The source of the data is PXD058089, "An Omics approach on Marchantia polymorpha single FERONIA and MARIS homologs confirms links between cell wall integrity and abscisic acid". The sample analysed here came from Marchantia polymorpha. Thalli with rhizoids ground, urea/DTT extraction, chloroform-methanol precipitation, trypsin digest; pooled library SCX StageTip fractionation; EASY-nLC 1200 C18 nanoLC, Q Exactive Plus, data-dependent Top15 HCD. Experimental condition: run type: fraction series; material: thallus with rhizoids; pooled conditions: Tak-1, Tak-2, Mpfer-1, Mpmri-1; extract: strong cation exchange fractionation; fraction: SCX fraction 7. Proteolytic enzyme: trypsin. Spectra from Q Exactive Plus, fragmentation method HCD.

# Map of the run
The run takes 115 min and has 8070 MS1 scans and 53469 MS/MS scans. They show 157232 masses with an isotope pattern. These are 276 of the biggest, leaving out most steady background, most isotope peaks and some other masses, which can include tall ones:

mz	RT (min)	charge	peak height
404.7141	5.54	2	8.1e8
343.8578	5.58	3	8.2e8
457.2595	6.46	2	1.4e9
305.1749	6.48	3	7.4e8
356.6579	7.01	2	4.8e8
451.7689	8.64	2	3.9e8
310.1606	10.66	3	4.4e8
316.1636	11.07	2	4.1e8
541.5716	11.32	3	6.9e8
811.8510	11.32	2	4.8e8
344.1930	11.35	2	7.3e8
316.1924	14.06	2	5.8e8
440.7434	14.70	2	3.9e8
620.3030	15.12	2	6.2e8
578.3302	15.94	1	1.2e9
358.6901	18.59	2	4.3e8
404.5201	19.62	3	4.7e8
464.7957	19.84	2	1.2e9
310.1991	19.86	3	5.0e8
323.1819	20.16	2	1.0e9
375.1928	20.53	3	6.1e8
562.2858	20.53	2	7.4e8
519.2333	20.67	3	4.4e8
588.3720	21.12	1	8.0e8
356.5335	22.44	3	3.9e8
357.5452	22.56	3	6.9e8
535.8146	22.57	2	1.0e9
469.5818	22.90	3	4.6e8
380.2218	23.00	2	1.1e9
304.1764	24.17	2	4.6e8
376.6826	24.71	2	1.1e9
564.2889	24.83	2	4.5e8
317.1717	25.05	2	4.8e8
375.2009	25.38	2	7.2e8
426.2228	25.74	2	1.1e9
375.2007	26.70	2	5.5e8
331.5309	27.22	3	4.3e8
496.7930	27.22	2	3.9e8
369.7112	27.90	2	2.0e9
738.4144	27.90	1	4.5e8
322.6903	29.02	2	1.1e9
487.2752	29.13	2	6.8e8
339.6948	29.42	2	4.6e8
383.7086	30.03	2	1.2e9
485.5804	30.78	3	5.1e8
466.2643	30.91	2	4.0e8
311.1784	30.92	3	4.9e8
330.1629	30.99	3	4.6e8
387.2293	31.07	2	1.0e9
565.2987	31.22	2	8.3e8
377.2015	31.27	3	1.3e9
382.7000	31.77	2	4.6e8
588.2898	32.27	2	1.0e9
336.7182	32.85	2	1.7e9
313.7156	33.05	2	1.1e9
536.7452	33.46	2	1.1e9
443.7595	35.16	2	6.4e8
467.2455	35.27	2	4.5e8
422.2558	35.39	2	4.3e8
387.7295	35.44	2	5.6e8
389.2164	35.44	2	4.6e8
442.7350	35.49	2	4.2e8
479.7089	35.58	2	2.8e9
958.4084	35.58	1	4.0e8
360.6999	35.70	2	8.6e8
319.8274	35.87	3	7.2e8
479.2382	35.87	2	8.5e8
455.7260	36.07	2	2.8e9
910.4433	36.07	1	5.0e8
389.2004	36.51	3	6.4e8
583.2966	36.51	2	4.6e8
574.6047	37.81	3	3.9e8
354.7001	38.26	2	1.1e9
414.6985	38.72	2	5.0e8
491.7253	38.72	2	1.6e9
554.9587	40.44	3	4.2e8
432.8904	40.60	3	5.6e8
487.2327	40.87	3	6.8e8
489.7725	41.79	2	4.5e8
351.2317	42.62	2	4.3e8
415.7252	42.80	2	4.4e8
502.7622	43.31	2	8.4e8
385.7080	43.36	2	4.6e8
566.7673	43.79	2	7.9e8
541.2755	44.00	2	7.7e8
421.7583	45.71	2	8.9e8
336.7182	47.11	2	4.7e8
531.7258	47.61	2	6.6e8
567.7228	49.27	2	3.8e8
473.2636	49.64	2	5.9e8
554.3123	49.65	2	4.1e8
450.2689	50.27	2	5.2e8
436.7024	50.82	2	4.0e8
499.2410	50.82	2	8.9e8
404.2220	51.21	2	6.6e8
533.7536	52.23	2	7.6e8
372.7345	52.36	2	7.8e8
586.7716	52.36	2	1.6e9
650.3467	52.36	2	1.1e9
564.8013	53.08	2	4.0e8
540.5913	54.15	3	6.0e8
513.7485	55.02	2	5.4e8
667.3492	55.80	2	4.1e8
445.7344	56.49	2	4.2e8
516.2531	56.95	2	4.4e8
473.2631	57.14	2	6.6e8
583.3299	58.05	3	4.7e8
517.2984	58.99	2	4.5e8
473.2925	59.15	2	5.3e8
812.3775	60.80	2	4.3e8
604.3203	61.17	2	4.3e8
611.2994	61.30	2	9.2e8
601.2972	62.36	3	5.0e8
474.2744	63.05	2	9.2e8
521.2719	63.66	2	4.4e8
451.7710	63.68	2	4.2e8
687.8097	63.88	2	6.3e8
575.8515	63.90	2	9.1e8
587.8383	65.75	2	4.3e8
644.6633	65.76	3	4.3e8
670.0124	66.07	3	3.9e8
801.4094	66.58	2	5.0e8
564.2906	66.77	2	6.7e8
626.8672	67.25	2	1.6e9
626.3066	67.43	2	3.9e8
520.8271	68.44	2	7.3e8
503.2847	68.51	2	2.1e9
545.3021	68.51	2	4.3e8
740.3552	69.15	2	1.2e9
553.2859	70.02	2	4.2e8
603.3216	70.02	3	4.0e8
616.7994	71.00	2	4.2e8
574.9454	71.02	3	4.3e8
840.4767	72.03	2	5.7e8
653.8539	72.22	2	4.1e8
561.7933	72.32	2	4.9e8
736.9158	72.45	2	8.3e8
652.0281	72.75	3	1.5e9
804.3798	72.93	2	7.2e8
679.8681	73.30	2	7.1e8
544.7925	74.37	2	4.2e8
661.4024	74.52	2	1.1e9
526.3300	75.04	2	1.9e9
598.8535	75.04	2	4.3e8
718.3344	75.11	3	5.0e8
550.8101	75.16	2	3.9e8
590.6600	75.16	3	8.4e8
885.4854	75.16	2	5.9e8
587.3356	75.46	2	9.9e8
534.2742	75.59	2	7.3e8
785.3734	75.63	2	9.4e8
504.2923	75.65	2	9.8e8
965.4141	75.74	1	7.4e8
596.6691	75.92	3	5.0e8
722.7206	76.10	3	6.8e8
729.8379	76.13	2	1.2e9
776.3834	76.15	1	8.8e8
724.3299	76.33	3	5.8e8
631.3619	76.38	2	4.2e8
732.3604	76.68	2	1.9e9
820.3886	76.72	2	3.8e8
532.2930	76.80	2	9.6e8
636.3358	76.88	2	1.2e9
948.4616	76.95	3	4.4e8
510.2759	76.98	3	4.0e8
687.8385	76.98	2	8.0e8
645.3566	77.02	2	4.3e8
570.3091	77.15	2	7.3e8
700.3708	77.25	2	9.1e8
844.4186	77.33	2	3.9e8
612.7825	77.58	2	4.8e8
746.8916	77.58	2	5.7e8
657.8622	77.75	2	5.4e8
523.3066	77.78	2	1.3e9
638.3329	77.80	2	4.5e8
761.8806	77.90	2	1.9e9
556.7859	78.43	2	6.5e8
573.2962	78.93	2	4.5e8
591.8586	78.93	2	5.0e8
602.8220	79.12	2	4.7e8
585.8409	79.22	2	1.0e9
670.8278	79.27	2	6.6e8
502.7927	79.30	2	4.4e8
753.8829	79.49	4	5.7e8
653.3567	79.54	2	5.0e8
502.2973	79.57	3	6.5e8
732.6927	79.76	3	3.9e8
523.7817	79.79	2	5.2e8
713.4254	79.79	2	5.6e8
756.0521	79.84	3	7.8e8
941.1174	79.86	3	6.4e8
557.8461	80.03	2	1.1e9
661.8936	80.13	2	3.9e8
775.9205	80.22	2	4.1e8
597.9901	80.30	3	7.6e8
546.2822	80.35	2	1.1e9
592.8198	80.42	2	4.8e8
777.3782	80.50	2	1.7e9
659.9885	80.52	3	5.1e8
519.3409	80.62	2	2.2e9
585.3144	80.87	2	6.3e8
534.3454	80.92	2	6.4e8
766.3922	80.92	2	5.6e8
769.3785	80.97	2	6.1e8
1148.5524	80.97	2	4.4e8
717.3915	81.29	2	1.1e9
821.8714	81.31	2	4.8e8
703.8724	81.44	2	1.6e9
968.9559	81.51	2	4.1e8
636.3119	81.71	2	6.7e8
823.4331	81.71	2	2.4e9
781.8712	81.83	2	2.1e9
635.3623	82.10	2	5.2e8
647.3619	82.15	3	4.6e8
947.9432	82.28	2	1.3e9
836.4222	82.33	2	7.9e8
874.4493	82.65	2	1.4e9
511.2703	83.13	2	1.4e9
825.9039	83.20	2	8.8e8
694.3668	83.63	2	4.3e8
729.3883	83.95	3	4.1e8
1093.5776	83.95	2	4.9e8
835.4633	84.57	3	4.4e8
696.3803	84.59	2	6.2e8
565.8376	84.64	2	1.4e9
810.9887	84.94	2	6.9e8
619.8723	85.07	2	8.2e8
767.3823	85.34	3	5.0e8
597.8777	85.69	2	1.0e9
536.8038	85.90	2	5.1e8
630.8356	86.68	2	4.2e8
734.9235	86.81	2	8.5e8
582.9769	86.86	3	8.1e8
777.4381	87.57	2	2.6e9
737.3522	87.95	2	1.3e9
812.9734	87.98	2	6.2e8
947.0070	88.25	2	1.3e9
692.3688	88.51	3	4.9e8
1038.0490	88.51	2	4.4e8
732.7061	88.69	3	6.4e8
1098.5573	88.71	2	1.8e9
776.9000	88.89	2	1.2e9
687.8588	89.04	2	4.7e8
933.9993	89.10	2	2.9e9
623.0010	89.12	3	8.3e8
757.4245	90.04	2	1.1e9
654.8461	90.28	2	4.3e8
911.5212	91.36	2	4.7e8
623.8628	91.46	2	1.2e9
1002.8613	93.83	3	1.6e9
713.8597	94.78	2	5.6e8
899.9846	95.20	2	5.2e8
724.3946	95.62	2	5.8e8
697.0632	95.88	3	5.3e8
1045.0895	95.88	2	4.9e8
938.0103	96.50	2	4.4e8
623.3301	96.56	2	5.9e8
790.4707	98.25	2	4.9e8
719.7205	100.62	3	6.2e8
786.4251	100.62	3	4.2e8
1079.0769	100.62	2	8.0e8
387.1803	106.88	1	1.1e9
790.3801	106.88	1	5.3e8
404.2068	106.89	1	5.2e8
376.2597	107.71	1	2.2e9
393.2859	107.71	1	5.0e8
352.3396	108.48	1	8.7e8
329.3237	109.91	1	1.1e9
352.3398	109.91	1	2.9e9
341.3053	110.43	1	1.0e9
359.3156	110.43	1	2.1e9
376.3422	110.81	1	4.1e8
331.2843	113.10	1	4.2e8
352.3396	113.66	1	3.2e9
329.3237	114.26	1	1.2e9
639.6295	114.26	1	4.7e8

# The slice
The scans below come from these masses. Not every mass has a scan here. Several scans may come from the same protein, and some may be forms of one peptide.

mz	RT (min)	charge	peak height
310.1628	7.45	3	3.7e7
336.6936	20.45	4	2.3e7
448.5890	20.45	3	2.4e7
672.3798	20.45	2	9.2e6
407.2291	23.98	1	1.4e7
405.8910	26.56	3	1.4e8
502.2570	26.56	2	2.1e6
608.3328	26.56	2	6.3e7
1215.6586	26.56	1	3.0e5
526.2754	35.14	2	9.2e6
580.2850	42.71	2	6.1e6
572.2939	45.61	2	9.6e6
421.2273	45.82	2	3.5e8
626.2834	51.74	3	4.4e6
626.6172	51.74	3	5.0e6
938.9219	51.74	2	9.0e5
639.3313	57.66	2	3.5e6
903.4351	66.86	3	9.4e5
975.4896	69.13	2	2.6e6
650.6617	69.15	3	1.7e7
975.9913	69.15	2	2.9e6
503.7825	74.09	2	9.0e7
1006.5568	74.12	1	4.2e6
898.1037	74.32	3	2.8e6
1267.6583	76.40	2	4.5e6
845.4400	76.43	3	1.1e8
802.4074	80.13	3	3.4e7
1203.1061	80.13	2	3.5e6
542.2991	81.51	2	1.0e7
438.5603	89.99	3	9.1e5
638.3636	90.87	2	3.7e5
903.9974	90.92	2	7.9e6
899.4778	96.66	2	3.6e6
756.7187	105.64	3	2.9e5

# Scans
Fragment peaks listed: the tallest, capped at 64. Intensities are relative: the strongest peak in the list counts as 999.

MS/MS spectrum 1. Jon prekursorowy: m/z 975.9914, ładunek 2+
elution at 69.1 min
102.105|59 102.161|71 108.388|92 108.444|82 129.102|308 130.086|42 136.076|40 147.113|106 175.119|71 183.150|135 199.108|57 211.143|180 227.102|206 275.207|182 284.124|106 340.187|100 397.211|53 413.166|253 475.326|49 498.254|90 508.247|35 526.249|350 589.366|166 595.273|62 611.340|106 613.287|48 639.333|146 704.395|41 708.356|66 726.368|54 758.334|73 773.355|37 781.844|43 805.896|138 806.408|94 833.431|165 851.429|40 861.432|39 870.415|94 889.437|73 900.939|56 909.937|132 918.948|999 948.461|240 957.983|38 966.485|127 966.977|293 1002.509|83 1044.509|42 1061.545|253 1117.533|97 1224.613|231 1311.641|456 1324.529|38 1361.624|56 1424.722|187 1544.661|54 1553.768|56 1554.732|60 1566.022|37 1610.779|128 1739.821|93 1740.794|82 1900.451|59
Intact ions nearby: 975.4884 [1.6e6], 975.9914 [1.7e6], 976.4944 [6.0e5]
Ion assignments: y1-H2O (129.10), y1-NH3 (130.09), immonium Y (136.08), y1 (147.11), a2 (183.15), PE-CO internal (199.11), b2 (211.14), PE internal (227.10), y2 (275.21), PEG internal (284.12), b3 (340.19), b4 (397.21), PEGE internal (413.17), y4 (475.33), a5 (498.25), b5-H2O (508.25), b5 (526.25), y5 (589.37), a6 (611.34), b6 (639.33), y6 (704.40), b7-H2O (708.36), b7 (726.37), y14++ (805.90), y7 (833.43), a8 (861.43), y15++ (870.42), b8 (889.44), y16-H2O++ (909.94), y16++ (918.95), y8 (948.46), parent-H2O++ (966.49), parent-NH3++ (966.98), b9 (1002.51), y9-NH3 (1044.51), y9 (1061.55), b10 (1117.53), y10 (1224.61), y11 (1311.64), b12 (1361.62), y12 (1424.72), b14-H2O (1544.66), y13 (1553.77), y14 (1610.78), y15 (1739.82)
ID: IPEGELSYIDEDNSLKK isolated at M+1, firm

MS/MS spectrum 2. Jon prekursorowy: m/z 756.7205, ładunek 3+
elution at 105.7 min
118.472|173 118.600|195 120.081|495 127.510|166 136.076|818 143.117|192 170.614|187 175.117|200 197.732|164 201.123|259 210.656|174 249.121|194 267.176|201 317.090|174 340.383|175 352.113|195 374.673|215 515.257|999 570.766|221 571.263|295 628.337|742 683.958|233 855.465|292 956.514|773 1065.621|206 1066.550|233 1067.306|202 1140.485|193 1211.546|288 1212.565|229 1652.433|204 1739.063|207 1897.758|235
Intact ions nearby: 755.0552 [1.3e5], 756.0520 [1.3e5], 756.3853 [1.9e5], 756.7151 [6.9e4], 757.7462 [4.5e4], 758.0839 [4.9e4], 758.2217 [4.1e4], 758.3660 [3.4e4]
Ion assignments: nothing assigned
ID: no confident match

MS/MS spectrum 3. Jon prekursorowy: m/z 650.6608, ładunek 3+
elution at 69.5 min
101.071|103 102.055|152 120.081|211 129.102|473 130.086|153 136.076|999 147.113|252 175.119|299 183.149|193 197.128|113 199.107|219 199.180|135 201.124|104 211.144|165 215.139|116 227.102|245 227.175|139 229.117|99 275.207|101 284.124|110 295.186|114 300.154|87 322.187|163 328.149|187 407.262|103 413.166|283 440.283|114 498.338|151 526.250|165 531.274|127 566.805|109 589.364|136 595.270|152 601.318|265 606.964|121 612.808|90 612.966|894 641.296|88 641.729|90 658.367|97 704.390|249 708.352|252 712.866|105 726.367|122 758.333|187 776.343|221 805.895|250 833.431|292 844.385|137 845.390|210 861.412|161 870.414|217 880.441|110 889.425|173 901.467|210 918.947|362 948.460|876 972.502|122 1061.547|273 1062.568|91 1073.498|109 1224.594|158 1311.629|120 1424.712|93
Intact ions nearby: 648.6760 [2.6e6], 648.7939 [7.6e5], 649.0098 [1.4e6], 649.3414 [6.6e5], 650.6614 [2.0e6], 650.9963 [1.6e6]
Ion assignments: immonium E (102.06), y1-H2O (129.10), y1-NH3 (130.09), immonium Y (136.08), y1 (147.11), a2 (183.15), PE-CO internal (199.11), LS internal (201.12), b2 (211.14), PE internal (227.10), ID internal (229.12), y2 (275.21), PEG internal (284.12), y5++ (295.19), GEL internal (300.15), PEGE internal (413.17), b5 (526.25), y9++ (531.27), y5 (589.36), y10++ (612.81), y16+++ (612.97), y6 (704.39), b7-H2O (708.35), y12++ (712.87), b7 (726.37), y14++ (805.90), y7 (833.43), y15-H2O++ (861.41), y15++ (870.41), b8 (889.43), y16++ (918.95), y8 (948.46), y9 (1061.55), y10 (1224.59), y11 (1311.63), y12 (1424.71)
ID: IPEGELSYIDEDNSLKK, firm

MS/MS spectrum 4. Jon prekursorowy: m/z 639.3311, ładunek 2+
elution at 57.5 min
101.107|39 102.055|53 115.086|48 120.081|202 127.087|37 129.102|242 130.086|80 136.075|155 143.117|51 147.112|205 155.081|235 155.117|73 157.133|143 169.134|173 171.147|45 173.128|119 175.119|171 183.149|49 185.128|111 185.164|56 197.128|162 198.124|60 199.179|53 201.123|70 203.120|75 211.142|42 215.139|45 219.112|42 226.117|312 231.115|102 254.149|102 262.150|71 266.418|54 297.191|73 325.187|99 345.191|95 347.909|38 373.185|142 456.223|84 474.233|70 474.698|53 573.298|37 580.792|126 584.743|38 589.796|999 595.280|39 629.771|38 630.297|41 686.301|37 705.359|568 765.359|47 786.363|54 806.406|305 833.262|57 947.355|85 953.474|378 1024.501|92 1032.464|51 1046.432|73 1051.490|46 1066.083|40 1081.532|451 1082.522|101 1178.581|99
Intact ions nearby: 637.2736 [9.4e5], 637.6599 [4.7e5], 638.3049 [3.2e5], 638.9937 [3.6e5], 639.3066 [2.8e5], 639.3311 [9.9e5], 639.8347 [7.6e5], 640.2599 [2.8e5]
Ion assignments: immonium K (101.11), immonium F (120.08), PG-CO internal (127.09), y1-H2O (129.10), y1-NH3 (130.09), y1 (147.11), PG internal (155.08), a2 (169.13), SI-CO internal (173.13), b2 (197.13), SI internal (201.12), AF internal (219.11), PGA internal (226.12), b3 (254.15), a4 (297.19), b4 (325.19), PGAF internal (373.19), PGAFT internal (474.23), b6 (573.30), y11-H2O++ (580.79), y11++ (589.80), y6 (705.36), y7 (806.41), y8 (953.47), y10 (1081.53), y11 (1178.58)
ID: VPGAFTPTC(cam)SIK, fair; else VPGAFTPTC(cam)SLK, speculative
Mass alone cannot separate the I and L versions.

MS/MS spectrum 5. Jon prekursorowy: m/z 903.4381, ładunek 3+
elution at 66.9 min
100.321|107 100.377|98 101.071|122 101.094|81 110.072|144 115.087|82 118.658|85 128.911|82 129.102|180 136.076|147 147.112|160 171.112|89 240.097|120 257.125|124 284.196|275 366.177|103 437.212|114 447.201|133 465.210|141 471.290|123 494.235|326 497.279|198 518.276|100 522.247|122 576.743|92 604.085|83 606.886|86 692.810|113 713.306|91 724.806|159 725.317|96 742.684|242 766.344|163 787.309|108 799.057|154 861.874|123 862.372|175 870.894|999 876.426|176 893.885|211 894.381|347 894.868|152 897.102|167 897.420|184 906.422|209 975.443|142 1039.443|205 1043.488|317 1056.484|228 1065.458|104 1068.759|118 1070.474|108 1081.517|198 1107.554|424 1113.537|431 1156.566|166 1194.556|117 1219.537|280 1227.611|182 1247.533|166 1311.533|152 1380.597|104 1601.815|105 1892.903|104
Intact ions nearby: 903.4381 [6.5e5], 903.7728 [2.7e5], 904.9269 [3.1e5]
Ion assignments: a1 (101.07), immonium H (110.07), y1-H2O (129.10), y1 (147.11), b2-NH3 (240.10), b2 (257.13), VIA internal (284.20), b5-NH3 (465.21), y4 (518.28), y9++ (522.25), parent-H2O+++ (897.10), parent-NH3+++ (897.42), y8 (906.42), y9 (1043.49), y20-NH3++ (1056.48), y21++ (1113.54), y10 (1156.57), y11 (1227.61), y18-H2O (1892.90)
ID: QQGPAPAM(ox)GDQGNVIAIHSTAEWNAK isolated at M+1, good

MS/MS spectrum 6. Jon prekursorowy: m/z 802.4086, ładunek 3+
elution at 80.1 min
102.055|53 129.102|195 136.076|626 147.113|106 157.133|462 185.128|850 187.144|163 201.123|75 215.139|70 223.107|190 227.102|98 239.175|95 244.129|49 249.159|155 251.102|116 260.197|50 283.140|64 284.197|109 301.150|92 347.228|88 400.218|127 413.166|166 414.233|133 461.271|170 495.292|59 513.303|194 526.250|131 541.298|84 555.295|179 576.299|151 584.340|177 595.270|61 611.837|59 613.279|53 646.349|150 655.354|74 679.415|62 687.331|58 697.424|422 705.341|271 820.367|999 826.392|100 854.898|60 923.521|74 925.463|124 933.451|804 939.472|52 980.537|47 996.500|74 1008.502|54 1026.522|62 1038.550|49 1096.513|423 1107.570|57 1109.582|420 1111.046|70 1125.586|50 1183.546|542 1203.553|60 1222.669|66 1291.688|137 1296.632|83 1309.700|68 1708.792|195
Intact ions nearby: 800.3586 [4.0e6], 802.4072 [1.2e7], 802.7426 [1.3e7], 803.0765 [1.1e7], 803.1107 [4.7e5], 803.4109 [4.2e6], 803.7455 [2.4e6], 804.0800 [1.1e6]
Ion assignments: immonium E (102.06), y1-H2O (129.10), immonium Y (136.08), y1 (147.11), a2 (157.13), b2 (185.13), LS internal (201.12), SY-CO internal (223.11), PE internal (227.10), DK internal (244.13), SY internal (251.10), y2 (260.20), b3 (284.20), GDK internal (301.15), y3 (347.23), VGDK internal (400.22), PEGE internal (413.17), GDKI internal (414.23), y4 (461.27), PEGEL internal (526.25), b11++ (555.30), y5 (576.30), b6 (584.34), b12++ (611.84), PEGELS internal (613.28), b13-H2O++ (646.35), b13++ (655.35), b7-H2O (679.42), y6-H2O (687.33), b7 (697.42), y6 (705.34), y7 (820.37), y15++ (854.90), b9 (923.52), y8 (933.45), b10 (980.54), y9 (1096.51), b11 (1109.58), y20++ (1111.05), y10 (1183.55), b12 (1222.67), b13-H2O (1291.69), y11 (1296.63), b13 (1309.70), y15 (1708.79)
ID: IAVGDKIPEGELSYIDEDNSLK, firm

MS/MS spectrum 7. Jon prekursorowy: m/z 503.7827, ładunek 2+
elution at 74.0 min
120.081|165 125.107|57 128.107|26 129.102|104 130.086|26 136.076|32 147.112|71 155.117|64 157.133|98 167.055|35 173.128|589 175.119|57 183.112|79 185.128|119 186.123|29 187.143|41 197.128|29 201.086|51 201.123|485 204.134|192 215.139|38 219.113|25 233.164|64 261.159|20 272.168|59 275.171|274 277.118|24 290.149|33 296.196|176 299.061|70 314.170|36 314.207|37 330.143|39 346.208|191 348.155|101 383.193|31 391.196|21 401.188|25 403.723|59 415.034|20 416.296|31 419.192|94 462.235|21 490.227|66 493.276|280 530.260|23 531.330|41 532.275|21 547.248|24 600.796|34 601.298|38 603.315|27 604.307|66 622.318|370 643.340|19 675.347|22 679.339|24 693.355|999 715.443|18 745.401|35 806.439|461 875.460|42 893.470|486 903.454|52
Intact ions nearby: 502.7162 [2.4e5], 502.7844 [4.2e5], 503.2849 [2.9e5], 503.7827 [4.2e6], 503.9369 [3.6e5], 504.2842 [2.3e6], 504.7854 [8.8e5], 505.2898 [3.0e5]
Ion assignments: immonium F (120.08), y1-H2O (129.10), y1-NH3 (130.09), y1 (147.11), IA-CO internal (157.13), a2 (173.13), b2-H2O (183.11), IA internal (185.13), y2-H2O (186.12), AE internal (201.09), b2 (201.12), y2 (204.13), FA internal (219.11), y3 (275.17), EF internal (277.12), FAA internal (290.15), b3-H2O (296.20), IAE internal (314.17), b3 (314.21), AEF-H2O internal (330.14), y4 (346.21), AEF internal (348.16), y8++ (403.72), AEFA internal (419.19), y5 (493.28), y6-H2O (604.31), y6 (622.32), b6-H2O (643.34), y7-H2O (675.35), y7 (693.36), y8 (806.44), y9-H2O (875.46), y9 (893.47)
ID: LSIAEFAAGK, firm

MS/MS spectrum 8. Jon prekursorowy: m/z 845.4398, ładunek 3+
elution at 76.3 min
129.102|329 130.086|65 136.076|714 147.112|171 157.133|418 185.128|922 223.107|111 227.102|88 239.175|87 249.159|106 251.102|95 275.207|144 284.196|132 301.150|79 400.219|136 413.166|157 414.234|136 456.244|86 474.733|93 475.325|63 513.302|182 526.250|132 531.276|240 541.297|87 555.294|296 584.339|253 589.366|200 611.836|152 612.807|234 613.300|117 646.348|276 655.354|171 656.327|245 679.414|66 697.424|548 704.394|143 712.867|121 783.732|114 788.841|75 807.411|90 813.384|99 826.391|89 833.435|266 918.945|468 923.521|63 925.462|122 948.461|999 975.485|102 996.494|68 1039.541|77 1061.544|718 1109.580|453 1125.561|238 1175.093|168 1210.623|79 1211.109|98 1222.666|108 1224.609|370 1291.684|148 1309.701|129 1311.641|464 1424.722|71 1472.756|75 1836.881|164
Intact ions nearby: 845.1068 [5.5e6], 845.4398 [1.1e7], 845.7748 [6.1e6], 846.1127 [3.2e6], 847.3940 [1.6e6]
Ion assignments: y1-H2O (129.10), y1-NH3 (130.09), immonium Y (136.08), y1 (147.11), a2 (157.13), b2 (185.13), SY-CO internal (223.11), PE internal (227.10), SY internal (251.10), y2 (275.21), b3 (284.20), GDK internal (301.15), VGDK internal (400.22), PEGE internal (413.17), GDKI internal (414.23), b5 (456.24), y8++ (474.73), y4 (475.33), PEGEL internal (526.25), y9++ (531.28), b11++ (555.29), b6 (584.34), y5 (589.37), b12++ (611.84), y10++ (612.81), b13-H2O++ (646.35), b13++ (655.35), y11++ (656.33), b7-H2O (679.41), b7 (697.42), y6 (704.39), y12++ (712.87), y21+++ (783.73), y22+++ (807.41), y7 (833.44), y16++ (918.95), b9 (923.52), y8 (948.46), y17++ (975.49), y18++ (1039.54), y9 (1061.54), b11 (1109.58), y20++ (1125.56), y21++ (1175.09), b12 (1222.67), y10 (1224.61), b13-H2O (1291.68), b13 (1309.70), y11 (1311.64), y12 (1424.72), b14 (1472.76), y16 (1836.88)
ID: IAVGDKIPEGELSYIDEDNSLKK isolated at M+1, firm

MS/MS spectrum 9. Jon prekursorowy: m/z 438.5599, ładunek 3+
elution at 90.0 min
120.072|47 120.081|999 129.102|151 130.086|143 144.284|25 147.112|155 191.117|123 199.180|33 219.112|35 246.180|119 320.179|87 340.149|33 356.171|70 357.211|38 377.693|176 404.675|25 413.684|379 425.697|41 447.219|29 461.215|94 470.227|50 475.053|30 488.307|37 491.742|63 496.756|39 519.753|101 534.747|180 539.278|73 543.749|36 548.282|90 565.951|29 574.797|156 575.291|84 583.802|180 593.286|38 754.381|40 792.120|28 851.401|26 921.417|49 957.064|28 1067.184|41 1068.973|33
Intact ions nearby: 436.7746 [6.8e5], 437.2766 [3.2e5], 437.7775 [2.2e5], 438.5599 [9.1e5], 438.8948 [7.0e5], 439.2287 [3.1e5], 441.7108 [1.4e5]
Ion assignments: immonium F (120.08), y1-H2O (129.10), y1-NH3 (130.09), y1 (147.11), a2 (191.12), b2 (219.11), y2 (246.18), y3-H2O (357.21), y4 (488.31), y8++ (491.74), y9-H2O++ (539.28), y9++ (548.28), y10-H2O++ (574.80), y10-NH3++ (575.29), y10++ (583.80)
ID: FALLIDDLEVK with a calcium ion in place of two protons (+37.947 Da) (unlocalised), good

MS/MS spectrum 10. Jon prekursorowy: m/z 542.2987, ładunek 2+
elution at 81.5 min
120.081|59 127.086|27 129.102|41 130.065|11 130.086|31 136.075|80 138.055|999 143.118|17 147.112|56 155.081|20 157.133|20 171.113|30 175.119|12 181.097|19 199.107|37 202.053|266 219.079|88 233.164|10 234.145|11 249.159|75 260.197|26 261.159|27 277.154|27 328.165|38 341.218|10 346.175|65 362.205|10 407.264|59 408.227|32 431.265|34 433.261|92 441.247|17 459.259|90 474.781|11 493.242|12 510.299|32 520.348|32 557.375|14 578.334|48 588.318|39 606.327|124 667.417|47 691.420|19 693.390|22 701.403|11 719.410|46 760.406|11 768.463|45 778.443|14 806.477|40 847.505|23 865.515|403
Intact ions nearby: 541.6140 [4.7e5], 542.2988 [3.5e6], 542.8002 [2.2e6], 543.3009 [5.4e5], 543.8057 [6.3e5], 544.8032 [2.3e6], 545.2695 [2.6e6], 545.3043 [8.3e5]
Ion assignments: immonium F (120.08), y1-H2O (129.10), y1-NH3 (130.09), y1 (147.11), b2-CH4SO (155.08), b2 (219.08), y2 (260.20), PTF-H2O internal (328.17), PTF internal (346.18), TFL internal (362.21), y3 (407.26), FLF internal (408.23), y7++ (433.26), PTFL internal (459.26), parent-CH4SO++ (510.30), y4 (520.35), PTFLF internal (606.33), y5 (667.42), PTFLFI internal (719.41), b7-CH4SO (760.41), y6 (768.46), y7-H2O (847.51), y7 (865.52)
ID: AM(ox)PTFLFIK, tentative; else AM(ox)PTFIFIK, tentative
Mass alone cannot separate the I and L versions.

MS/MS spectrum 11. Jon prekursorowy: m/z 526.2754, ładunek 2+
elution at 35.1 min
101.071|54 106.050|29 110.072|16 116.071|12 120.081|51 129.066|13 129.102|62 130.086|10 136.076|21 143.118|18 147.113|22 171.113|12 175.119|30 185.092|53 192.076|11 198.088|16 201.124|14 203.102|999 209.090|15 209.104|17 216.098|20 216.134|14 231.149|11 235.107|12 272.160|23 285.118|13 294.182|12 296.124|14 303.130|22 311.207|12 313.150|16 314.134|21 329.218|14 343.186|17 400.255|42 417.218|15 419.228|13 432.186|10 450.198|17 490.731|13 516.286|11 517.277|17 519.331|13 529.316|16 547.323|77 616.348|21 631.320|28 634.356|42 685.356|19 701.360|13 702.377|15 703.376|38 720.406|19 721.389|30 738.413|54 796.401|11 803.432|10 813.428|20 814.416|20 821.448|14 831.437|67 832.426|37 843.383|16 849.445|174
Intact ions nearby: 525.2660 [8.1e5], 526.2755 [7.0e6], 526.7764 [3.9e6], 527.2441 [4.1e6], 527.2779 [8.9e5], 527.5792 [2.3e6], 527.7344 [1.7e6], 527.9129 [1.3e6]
Ion assignments: immonium Q (101.07), y1 (106.05), immonium F (120.08), y2-H2O (185.09), SQ-H2O internal (198.09), SL internal (201.12), y2 (203.10), SQ internal (216.10), b2 (216.13), FS internal (235.11), SLA internal (272.16), SSQ-H2O internal (285.12), SSQ internal (303.13), b3-H2O (311.21), y3-H2O (313.15), y3-NH3 (314.13), b3 (329.22), b4 (400.26), SLAF internal (419.23), FSSQ internal (450.20), a5 (519.33), b5-H2O (529.32), b5 (547.32), b6-H2O (616.35), b6 (634.36), b7-H2O (703.38), b7 (721.39), a8 (821.45), b8-H2O (831.44), b8-NH3 (832.43), b8 (849.45)
ID: KSLAFSSQPS, firm

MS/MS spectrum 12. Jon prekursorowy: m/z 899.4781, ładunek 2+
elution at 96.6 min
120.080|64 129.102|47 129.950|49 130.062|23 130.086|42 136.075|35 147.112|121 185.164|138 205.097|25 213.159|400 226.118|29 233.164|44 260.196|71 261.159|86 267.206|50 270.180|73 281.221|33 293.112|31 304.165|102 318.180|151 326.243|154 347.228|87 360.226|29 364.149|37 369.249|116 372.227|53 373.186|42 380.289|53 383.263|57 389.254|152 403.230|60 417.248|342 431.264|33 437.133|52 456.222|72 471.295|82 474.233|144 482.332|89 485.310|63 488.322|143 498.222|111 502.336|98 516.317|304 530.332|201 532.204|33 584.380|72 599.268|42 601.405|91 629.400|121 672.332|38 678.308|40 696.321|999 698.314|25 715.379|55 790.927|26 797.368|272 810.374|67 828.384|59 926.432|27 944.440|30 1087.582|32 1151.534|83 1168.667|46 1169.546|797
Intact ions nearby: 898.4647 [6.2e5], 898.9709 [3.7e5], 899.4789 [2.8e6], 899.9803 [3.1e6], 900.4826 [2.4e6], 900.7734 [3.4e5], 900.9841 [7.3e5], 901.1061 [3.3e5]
Ion assignments: immonium F (120.08), y1-H2O (129.10), y1-NH3 (130.09), y1 (147.11), a2 (185.16), FG internal (205.10), b2 (213.16), PGA internal (226.12), LF-CO internal (233.16), y2 (260.20), LF internal (261.16), FGV internal (304.17), LFG internal (318.18), b3 (326.24), y3 (347.23), VLF internal (360.23), PGAF internal (373.19), VLFG internal (417.25), PTC(triox)S internal (437.13), PGAFT internal (474.23), y4 (498.22), a5 (502.34), b5 (530.33), y5 (599.27), a6 (601.41), b6 (629.40), y6-H2O (678.31), y6 (696.32), y7 (797.37), y8-H2O (926.43), y8 (944.44), y11-H2O (1151.53), y11 (1169.55)
ID: IVLFGVPGAFTPTC(triox)SIK, fair; else IVIFGVPGAFTPTC(triox)SLK, speculative
Mass alone cannot separate the I and L versions.

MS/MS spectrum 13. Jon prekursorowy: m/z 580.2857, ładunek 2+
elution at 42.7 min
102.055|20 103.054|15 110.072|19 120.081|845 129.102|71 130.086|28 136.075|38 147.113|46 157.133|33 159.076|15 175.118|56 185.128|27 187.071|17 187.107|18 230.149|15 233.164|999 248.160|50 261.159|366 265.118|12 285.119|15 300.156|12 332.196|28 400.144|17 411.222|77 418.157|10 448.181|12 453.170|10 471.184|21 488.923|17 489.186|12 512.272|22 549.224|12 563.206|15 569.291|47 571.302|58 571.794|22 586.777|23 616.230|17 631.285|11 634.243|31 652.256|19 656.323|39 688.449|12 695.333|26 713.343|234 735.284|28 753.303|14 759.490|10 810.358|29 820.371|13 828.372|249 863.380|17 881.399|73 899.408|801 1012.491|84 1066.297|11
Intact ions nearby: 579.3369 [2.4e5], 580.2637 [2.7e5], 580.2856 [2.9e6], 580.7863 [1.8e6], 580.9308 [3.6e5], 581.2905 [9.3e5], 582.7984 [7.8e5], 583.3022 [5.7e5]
Ion assignments: immonium F (120.08), y1-H2O (129.10), y1-NH3 (130.09), immonium Y (136.08), y1 (147.11), LA-CO internal (157.13), GT internal (159.08), LA internal (185.13), AD internal (187.07), y2-H2O (230.15), a2 (233.16), y2 (248.16), b2 (261.16), TY internal (265.12), LAD internal (300.16), b3 (332.20), y3 (411.22), y4 (512.27), y5 (569.29), y6 (656.32), y7-H2O (695.33), y7 (713.34), y8-H2O (810.36), y8 (828.37), y9-H2O (881.40), y9 (899.41), y10 (1012.49)
ID: FLADGSGTYTK, firm

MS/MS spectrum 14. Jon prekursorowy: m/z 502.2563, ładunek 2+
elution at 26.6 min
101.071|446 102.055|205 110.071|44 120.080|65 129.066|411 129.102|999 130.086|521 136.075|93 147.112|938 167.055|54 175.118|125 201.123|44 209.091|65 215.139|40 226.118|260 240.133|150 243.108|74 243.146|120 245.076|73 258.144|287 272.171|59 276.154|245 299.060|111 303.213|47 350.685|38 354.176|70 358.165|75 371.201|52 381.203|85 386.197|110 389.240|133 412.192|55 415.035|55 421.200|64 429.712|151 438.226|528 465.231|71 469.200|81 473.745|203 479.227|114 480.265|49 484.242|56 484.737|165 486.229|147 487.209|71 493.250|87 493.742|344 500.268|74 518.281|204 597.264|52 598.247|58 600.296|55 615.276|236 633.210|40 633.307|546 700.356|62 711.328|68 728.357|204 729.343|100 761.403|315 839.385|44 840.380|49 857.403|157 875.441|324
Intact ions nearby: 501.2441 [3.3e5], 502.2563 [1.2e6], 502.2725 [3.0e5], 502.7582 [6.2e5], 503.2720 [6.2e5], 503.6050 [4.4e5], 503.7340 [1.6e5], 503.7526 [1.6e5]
Ion assignments: a2 (101.07), immonium E (102.06), b2 (129.07), y1-H2O (129.10), y1-NH3 (130.09), y1 (147.11), b3 (243.11), NK internal (243.15), DE internal (245.08), y2-H2O (258.14), y2 (276.15), b4-NH3 (354.18), b4 (371.20), y6++ (381.20), y3 (389.24), y7-NH3++ (429.71), y7++ (438.23), y8-NH3++ (465.23), b5-NH3 (469.20), y8++ (473.75), b5 (486.23), parent-H2O++ (493.25), parent-NH3++ (493.74), y4-H2O (500.27), y4 (518.28), b6-H2O (597.26), b6-NH3 (598.25), b6 (615.28), y5 (633.31), a7 (700.36), b7-NH3 (711.33), b7 (728.36), y6 (761.40), b8-H2O (839.39), b8-NH3 (840.38), b8 (857.40), y7 (875.44)
ID: GANKDELEK, firm

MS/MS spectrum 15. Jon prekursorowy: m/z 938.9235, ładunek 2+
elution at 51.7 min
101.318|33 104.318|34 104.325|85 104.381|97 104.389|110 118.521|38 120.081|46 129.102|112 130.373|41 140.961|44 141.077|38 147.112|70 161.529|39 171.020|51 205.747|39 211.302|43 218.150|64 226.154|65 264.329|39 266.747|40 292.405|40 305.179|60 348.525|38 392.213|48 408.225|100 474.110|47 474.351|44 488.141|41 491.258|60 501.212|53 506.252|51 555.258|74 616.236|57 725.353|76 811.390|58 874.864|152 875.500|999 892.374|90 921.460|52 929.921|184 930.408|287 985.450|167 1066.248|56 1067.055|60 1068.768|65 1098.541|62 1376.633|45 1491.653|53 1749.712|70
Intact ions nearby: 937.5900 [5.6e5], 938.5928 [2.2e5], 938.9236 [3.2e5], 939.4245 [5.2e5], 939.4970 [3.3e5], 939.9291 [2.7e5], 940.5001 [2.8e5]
Ion assignments: immonium F (120.08), y1-H2O (129.10), y1 (147.11), y2 (218.15), b2 (226.15), y3 (305.18), y4 (392.21), PC(cam)DD internal (488.14), b4 (501.21), y5 (506.25), b5 (616.24), y8 (811.39), y16++ (874.86), b7 (892.37), parent-H2O++ (929.92), parent-NH3++ (930.41), y10 (985.45), y11 (1098.54), y13 (1376.63), y14 (1491.65)
ID: KPC(cam)DDYISSSFANSSAK, firm

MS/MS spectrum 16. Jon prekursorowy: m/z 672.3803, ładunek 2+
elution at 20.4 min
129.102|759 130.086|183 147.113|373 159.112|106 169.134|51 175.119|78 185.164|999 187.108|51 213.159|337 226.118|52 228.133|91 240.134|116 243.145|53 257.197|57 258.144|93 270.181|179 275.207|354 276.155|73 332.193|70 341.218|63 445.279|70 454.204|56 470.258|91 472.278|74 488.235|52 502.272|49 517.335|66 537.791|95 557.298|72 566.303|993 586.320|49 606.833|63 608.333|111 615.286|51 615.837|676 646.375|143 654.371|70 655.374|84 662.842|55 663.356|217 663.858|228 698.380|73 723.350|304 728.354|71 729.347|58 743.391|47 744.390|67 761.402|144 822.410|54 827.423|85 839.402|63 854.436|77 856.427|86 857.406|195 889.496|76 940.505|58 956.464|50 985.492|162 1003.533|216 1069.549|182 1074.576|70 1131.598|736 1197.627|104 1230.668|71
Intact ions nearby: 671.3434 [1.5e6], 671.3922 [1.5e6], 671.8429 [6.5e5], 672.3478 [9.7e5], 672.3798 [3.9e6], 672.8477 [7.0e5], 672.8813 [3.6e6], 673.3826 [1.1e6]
Ion assignments: y1-H2O (129.10), y1-NH3 (130.09), y1 (147.11), a2 (185.16), b2 (213.16), VGA internal (228.13), EK-H2O internal (240.13), NK internal (243.15), y2-H2O (257.20), EK internal (258.14), b3 (270.18), y2 (275.21), b4 (341.22), y8++ (502.27), y4 (517.34), y9++ (537.79), y10-H2O++ (557.30), y10++ (566.30), y11-H2O++ (606.83), y11++ (615.84), y5 (646.38), b7 (698.38), y6-H2O (743.39), y6 (761.40), b8 (827.42), y7 (889.50), b9 (940.51), y8 (1003.53), b10 (1069.55), y9 (1074.58), y10 (1131.60), y11 (1230.67)
ID: IVGANKDELEKK, firm

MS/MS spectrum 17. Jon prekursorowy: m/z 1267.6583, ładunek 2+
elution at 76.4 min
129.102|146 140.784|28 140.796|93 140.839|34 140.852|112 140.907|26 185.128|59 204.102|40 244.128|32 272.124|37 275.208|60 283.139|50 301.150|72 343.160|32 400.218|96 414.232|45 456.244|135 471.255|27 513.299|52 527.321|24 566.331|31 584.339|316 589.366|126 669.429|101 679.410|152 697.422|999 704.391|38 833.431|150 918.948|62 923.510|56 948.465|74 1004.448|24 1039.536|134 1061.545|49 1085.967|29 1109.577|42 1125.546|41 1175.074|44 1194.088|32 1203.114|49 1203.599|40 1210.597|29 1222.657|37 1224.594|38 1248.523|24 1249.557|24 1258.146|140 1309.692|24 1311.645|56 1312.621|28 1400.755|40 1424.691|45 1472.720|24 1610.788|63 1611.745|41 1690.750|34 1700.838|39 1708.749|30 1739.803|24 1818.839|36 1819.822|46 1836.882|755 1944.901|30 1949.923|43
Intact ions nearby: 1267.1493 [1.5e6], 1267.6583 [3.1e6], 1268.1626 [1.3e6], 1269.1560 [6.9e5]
Ion assignments: y1-H2O (129.10), b2 (185.13), DK internal (244.13), VGD internal (272.12), y2 (275.21), GDK internal (301.15), AVGD internal (343.16), VGDK internal (400.22), GDKI internal (414.23), b5 (456.24), b6-H2O (566.33), b6 (584.34), y5 (589.37), a7 (669.43), b7-H2O (679.41), b7 (697.42), y6 (704.39), y7 (833.43), y16++ (918.95), b9 (923.51), y8 (948.47), y18++ (1039.54), y9 (1061.55), b11 (1109.58), y20++ (1125.55), y21++ (1175.07), b22++ (1194.09), y22++ (1210.60), b12 (1222.66), y10 (1224.59), parent-H2O++ (1258.15), b13 (1309.69), y11 (1311.65), y14 (1610.79), y15 (1739.80), y16 (1836.88)
ID: IAVGDKIPEGELSYIDEDNSLKK isolated at M+1, firm

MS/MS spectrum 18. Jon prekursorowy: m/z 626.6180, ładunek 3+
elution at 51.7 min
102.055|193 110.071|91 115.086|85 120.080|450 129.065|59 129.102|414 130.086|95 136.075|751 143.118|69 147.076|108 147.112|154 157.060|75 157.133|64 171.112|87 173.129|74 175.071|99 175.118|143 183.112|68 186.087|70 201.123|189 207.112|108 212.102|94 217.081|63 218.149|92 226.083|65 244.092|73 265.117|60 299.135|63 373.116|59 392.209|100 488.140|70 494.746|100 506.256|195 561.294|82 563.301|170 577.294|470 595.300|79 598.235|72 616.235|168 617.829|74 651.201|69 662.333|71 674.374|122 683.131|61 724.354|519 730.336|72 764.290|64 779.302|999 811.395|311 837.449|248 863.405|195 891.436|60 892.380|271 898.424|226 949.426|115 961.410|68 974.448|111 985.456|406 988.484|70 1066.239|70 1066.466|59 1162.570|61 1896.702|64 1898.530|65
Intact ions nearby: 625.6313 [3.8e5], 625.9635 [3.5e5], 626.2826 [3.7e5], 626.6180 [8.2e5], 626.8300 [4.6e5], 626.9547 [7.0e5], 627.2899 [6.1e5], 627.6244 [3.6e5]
Ion assignments: immonium F (120.08), y1-H2O (129.10), y1-NH3 (130.09), immonium Y (136.08), SS-CO internal (147.08), y1 (147.11), SS-H2O internal (157.06), SS internal (175.07), AN internal (186.09), y2-NH3 (201.12), y2 (218.15), PC(cam)D internal (373.12), y4 (392.21), PC(cam)DD internal (488.14), y5 (506.26), y6 (577.29), b5-H2O (598.24), b5 (616.24), PC(cam)DDY internal (651.20), y7 (724.35), PC(cam)DDYI internal (764.29), b6 (779.30), y8 (811.40), b7 (892.38), y9 (898.42), b8-H2O (961.41), y10 (985.46), b9 (1066.47)
ID: KPC(cam)DDYISSSFANSSAK isolated at M+1, firm

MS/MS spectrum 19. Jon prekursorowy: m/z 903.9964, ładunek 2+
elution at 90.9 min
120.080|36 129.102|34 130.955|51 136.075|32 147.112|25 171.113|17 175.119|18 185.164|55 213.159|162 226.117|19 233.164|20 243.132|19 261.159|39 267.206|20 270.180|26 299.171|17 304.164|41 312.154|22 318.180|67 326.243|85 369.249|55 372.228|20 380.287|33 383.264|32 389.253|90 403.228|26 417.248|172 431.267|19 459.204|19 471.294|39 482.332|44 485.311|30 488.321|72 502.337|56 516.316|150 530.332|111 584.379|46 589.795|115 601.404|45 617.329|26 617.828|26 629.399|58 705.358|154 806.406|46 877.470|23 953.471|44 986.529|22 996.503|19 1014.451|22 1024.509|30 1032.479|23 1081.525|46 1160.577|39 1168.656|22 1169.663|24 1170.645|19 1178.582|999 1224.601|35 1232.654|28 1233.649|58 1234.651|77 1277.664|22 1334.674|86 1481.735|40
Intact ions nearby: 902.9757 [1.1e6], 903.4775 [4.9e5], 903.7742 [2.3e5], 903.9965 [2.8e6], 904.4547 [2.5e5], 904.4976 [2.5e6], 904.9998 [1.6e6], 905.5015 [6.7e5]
Ion assignments: immonium F (120.08), y1-H2O (129.10), y1 (147.11), a2 (185.16), b2 (213.16), PGA internal (226.12), LF-CO internal (233.16), LF internal (261.16), FGV internal (304.16), LFG internal (318.18), b3 (326.24), VLFG internal (417.25), a5 (502.34), b5 (530.33), y11++ (589.80), a6 (601.40), b6 (629.40), y6 (705.36), y7 (806.41), y8 (953.47), y9 (1024.51), y10 (1081.53), y11-H2O (1160.58), y11 (1178.58), y13 (1334.67), y14 (1481.74)
ID: IVLFGVPGAFTPTC(cam)SIK, good

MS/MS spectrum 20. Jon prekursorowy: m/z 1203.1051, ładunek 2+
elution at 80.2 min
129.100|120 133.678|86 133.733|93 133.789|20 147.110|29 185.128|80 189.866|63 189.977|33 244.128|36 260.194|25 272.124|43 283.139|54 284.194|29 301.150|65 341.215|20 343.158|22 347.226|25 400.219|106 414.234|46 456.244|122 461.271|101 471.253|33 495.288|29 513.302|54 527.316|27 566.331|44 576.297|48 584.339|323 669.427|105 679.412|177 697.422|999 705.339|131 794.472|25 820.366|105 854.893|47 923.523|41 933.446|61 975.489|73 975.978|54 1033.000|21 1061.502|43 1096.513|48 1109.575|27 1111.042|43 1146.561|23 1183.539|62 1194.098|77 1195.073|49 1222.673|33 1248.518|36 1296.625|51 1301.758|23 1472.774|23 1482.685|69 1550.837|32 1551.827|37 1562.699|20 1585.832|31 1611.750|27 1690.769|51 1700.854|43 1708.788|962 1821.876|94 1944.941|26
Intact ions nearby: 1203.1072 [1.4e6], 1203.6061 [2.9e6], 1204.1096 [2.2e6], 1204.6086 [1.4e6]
Same neutral mass as scan 6, at another charge and at about the same time. The peaks in common include scan 6's y7, y8, y9, y10, y11, y15, y15++ and y20++.
Ion assignments: y1-H2O (129.10), y1 (147.11), b2 (185.13), DK internal (244.13), y2 (260.19), VGD internal (272.12), b3 (284.19), GDK internal (301.15), b4 (341.22), AVGD internal (343.16), y3 (347.23), VGDK internal (400.22), GDKI internal (414.23), b5 (456.24), y4 (461.27), b6-H2O (566.33), y5 (576.30), b6 (584.34), a7 (669.43), b7-H2O (679.41), b7 (697.42), y6 (705.34), b8 (794.47), y7 (820.37), y15++ (854.89), b9 (923.52), y8 (933.45), y17++ (975.49), y18++ (1033.00), y19++ (1061.50), y9 (1096.51), b11 (1109.58), y20++ (1111.04), y21++ (1146.56), y10 (1183.54), parent-H2O++ (1194.10), b12 (1222.67), y11 (1296.63), b14 (1472.77), y13 (1482.69), b15 (1585.83), y14 (1611.75), y15-H2O (1690.77), b16 (1700.85), y15 (1708.79), y16 (1821.88), b18 (1944.94)
ID: IAVGDKIPEGELSYIDEDNSLK, firm

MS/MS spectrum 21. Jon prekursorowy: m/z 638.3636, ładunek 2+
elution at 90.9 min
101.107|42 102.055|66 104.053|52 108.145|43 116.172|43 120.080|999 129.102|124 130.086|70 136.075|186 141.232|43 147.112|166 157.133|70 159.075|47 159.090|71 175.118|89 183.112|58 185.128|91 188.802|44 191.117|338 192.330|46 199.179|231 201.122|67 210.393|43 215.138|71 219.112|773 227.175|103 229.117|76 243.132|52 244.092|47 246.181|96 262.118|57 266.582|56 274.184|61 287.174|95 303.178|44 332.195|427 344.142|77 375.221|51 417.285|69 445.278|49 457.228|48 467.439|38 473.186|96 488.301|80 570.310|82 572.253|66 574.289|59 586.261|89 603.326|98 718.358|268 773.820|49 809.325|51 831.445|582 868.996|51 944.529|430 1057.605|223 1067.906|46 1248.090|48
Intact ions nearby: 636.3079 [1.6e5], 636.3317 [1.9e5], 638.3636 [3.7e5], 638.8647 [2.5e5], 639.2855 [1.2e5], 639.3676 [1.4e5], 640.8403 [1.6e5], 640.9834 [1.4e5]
Compared with scan 9, this peptide measures about 37.95 Da lighter. Shared peaks include that scan's b2, y1, y2 and y4.
Ion assignments: immonium K (101.11), immonium E (102.06), immonium F (120.08), y1-H2O (129.10), y1-NH3 (130.09), y1 (147.11), AL-CO internal (157.13), AL internal (185.13), a2 (191.12), LL-CO internal (199.18), ID-CO internal (201.12), LE-CO internal (215.14), b2 (219.11), LL internal (227.18), ID internal (229.12), LE internal (243.13), y2 (246.18), b3 (332.20), IDD internal (344.14), y3 (375.22), a4 (417.29), b4 (445.28), LIDD internal (457.23), DDLE internal (473.19), y4 (488.30), y5 (603.33), y6 (718.36), y7 (831.45), y8 (944.53), y9 (1057.61)
ID: FALLIDDLEVK, firm

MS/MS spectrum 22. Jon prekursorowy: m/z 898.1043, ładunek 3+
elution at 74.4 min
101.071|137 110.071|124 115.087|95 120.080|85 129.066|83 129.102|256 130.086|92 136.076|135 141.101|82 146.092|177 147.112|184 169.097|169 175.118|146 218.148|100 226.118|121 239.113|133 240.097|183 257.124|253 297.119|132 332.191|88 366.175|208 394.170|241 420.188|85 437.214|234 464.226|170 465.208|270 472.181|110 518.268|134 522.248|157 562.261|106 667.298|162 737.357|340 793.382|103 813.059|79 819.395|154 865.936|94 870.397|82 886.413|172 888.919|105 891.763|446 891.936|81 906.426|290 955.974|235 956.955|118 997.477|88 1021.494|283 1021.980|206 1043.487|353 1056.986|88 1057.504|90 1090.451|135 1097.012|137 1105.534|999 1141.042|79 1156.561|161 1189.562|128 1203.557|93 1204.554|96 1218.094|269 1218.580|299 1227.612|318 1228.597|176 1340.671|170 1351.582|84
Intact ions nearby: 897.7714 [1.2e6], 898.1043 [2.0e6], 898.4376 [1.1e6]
Ion assignments: a1 (101.07), immonium H (110.07), y1-H2O (129.10), y1-NH3 (130.09), PA-CO internal (141.10), y1 (147.11), PA internal (169.10), y2 (218.15), GPA internal (226.12), b2-H2O (239.11), b2-NH3 (240.10), b2 (257.12), b3-NH3 (297.12), y3 (332.19), b4-NH3 (394.17), b5-H2O (464.23), b5-NH3 (465.21), PAMGD internal (472.18), y4 (518.27), y9++ (522.25), b6-NH3 (562.26), y23+++ (793.38), y7 (819.40), parent-H2O+++ (891.76), y8 (906.43), y18++ (955.97), y19++ (1021.49), y9 (1043.49), y21-NH3++ (1097.01), y21++ (1105.53), y22++ (1141.04), y10 (1156.56), y23++ (1189.56), y24++ (1218.09), y11 (1227.61), b24-H2O++ (1228.60), y12 (1340.67), b14 (1351.58)
ID: QQGPAPAMGDQGNVIAIHSTAEWNAK isolated at M+1, firm

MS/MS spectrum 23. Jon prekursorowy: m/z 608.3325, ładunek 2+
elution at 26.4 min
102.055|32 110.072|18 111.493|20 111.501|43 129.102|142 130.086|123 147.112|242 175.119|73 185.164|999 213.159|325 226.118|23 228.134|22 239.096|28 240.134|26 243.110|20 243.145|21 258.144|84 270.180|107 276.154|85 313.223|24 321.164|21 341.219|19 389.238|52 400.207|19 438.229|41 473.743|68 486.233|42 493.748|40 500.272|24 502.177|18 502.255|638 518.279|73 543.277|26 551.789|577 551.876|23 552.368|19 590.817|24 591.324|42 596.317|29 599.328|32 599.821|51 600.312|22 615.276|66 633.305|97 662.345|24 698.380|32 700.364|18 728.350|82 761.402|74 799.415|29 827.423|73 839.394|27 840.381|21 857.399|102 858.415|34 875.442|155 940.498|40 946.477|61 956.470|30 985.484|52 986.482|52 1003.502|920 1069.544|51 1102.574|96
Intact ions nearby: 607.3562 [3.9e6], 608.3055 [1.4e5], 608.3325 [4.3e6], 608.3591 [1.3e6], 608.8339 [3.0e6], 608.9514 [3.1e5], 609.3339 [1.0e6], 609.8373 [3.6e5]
Relative to scan 16, this peptide measures about 128.10 Da lighter. Recurring here: scan 16's b2, b3, b4, b7, b8, b9, b10 and y1. Moved by the same mass: scan 16's y4 to 389.24 (y3 here), y5 to 518.28 (y4 here), y6 to 633.31 (y5 here), y7 to 761.40 (y6 here), y8 to 875.44 (y7 here).
Ion assignments: immonium E (102.06), y1-H2O (129.10), y1-NH3 (130.09), y1 (147.11), a2 (185.16), b2 (213.16), VGA internal (228.13), GAN internal (243.11), NK internal (243.15), y2-H2O (258.14), b3 (270.18), y2 (276.15), a4 (313.22), b4 (341.22), y3 (389.24), y7++ (438.23), y8++ (473.74), y4-H2O (500.27), y9++ (502.26), y4 (518.28), y10-NH3++ (543.28), y10++ (551.79), parent-H2O++ (599.33), parent-NH3++ (599.82), y5 (633.31), b7 (698.38), y6 (761.40), b8 (827.42), y7-NH3 (858.42), y7 (875.44), b9 (940.50), y8 (946.48), y9-H2O (985.48), y9-NH3 (986.48), y9 (1003.50), b10 (1069.54), y10 (1102.57)
ID: IVGANKDELEK, firm

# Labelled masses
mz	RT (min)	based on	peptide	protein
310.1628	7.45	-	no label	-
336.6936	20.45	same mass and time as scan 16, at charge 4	IVGANKDELEKK	Thioredoxin domain-containing protein (A0AAF6AXI0)
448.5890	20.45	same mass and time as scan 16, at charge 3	IVGANKDELEKK	Thioredoxin domain-containing protein (A0AAF6AXI0)
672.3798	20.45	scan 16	IVGANKDELEKK	Thioredoxin domain-containing protein (A0AAF6AXI0)
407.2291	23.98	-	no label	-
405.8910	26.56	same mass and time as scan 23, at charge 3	IVGANKDELEK	Thioredoxin domain-containing protein (A0AAF6AXI0)
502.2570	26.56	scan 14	GANKDELEK	Thioredoxin domain-containing protein (A0AAF6AXI0)
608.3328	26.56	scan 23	IVGANKDELEK	Thioredoxin domain-containing protein (A0AAF6AXI0)
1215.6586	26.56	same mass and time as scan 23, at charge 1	IVGANKDELEK	Thioredoxin domain-containing protein (A0AAF6AXI0)
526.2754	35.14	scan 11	KSLAFSSQPS	Thioredoxin domain-containing protein (A0AAF6AXI0)
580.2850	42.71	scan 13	FLADGSGTYTK	Glutaredoxin-dependent peroxiredoxin (A0A176VNN0)
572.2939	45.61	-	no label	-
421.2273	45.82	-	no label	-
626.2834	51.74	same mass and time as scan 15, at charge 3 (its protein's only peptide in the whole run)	KPC(cam)DDYISSSFANSSAK	Bifunctional inhibitor/plant lipid transfer protein/seed storage helical domain-containing protein (A0AAF6BLY7) (rests on one peptide)
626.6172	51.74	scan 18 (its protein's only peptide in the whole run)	KPC(cam)DDYISSSFANSSAK isolated at M+1	Bifunctional inhibitor/plant lipid transfer protein/seed storage helical domain-containing protein (A0AAF6BLY7) (rests on one peptide)
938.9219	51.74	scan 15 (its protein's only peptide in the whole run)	KPC(cam)DDYISSSFANSSAK	Bifunctional inhibitor/plant lipid transfer protein/seed storage helical domain-containing protein (A0AAF6BLY7) (rests on one peptide)
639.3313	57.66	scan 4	VPGAFTPTC(cam)SIK (I or L uncertain)	Glutaredoxin-dependent peroxiredoxin (A0A176VNN0)
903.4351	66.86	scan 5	QQGPAPAM(ox)GDQGNVIAIHSTAEWNAK isolated at M+1	Thioredoxin domain-containing protein (A0AAF6AXI0)
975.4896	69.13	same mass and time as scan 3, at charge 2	IPEGELSYIDEDNSLKK	Glutaredoxin-dependent peroxiredoxin (A0A176VNN0)
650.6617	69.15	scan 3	IPEGELSYIDEDNSLKK	Glutaredoxin-dependent peroxiredoxin (A0A176VNN0)
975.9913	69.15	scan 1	IPEGELSYIDEDNSLKK isolated at M+1	Glutaredoxin-dependent peroxiredoxin (A0A176VNN0)
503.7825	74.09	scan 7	LSIAEFAAGK	Glutaredoxin-dependent peroxiredoxin (A0A176VNN0)
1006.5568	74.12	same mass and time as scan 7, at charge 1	LSIAEFAAGK	Glutaredoxin-dependent peroxiredoxin (A0A176VNN0)
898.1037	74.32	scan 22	QQGPAPAMGDQGNVIAIHSTAEWNAK isolated at M+1	Thioredoxin domain-containing protein (A0AAF6AXI0)
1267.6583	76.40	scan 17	IAVGDKIPEGELSYIDEDNSLKK isolated at M+1	Glutaredoxin-dependent peroxiredoxin (A0A176VNN0)
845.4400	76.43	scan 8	IAVGDKIPEGELSYIDEDNSLKK isolated at M+1	Glutaredoxin-dependent peroxiredoxin (A0A176VNN0)
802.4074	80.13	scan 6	IAVGDKIPEGELSYIDEDNSLK	Glutaredoxin-dependent peroxiredoxin (A0A176VNN0)
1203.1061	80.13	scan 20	IAVGDKIPEGELSYIDEDNSLK	Glutaredoxin-dependent peroxiredoxin (A0A176VNN0)
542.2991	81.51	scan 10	AM(ox)PTFLFIK (I or L uncertain)	Thioredoxin domain-containing protein (A0AAF6AXI0)
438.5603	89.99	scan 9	FALLIDDLEVK with a calcium ion in place of two protons (+37.947 Da) (unlocalised)	Glutaredoxin-dependent peroxiredoxin (A0A176VNN0)
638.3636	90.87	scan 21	FALLIDDLEVK	Glutaredoxin-dependent peroxiredoxin (A0A176VNN0)
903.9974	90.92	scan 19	IVLFGVPGAFTPTC(cam)SIK	Glutaredoxin-dependent peroxiredoxin (A0A176VNN0)
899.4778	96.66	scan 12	IVLFGVPGAFTPTC(triox)SIK (I or L uncertain)	Glutaredoxin-dependent peroxiredoxin (A0A176VNN0)
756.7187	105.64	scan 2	no label	-

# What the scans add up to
- Scans 1, 3, 4, 6, 7, 8, 9, 12, 13, 17, 19, 20 and 21: 8 peptides of Glutaredoxin-dependent peroxiredoxin (AXG93_221s1030, A0A176VNN0). These scans cover residues 29-61, 63-79, 126-136 and 156-166 of its 189 residues.
- Scans 5, 10, 11, 14, 16, 22 and 23: 6 peptides of Thioredoxin domain-containing protein (Mp_3g04870, A0AAF6AXI0). These scans cover residues 24-49, 108-116 and 124-144 of its 144 residues.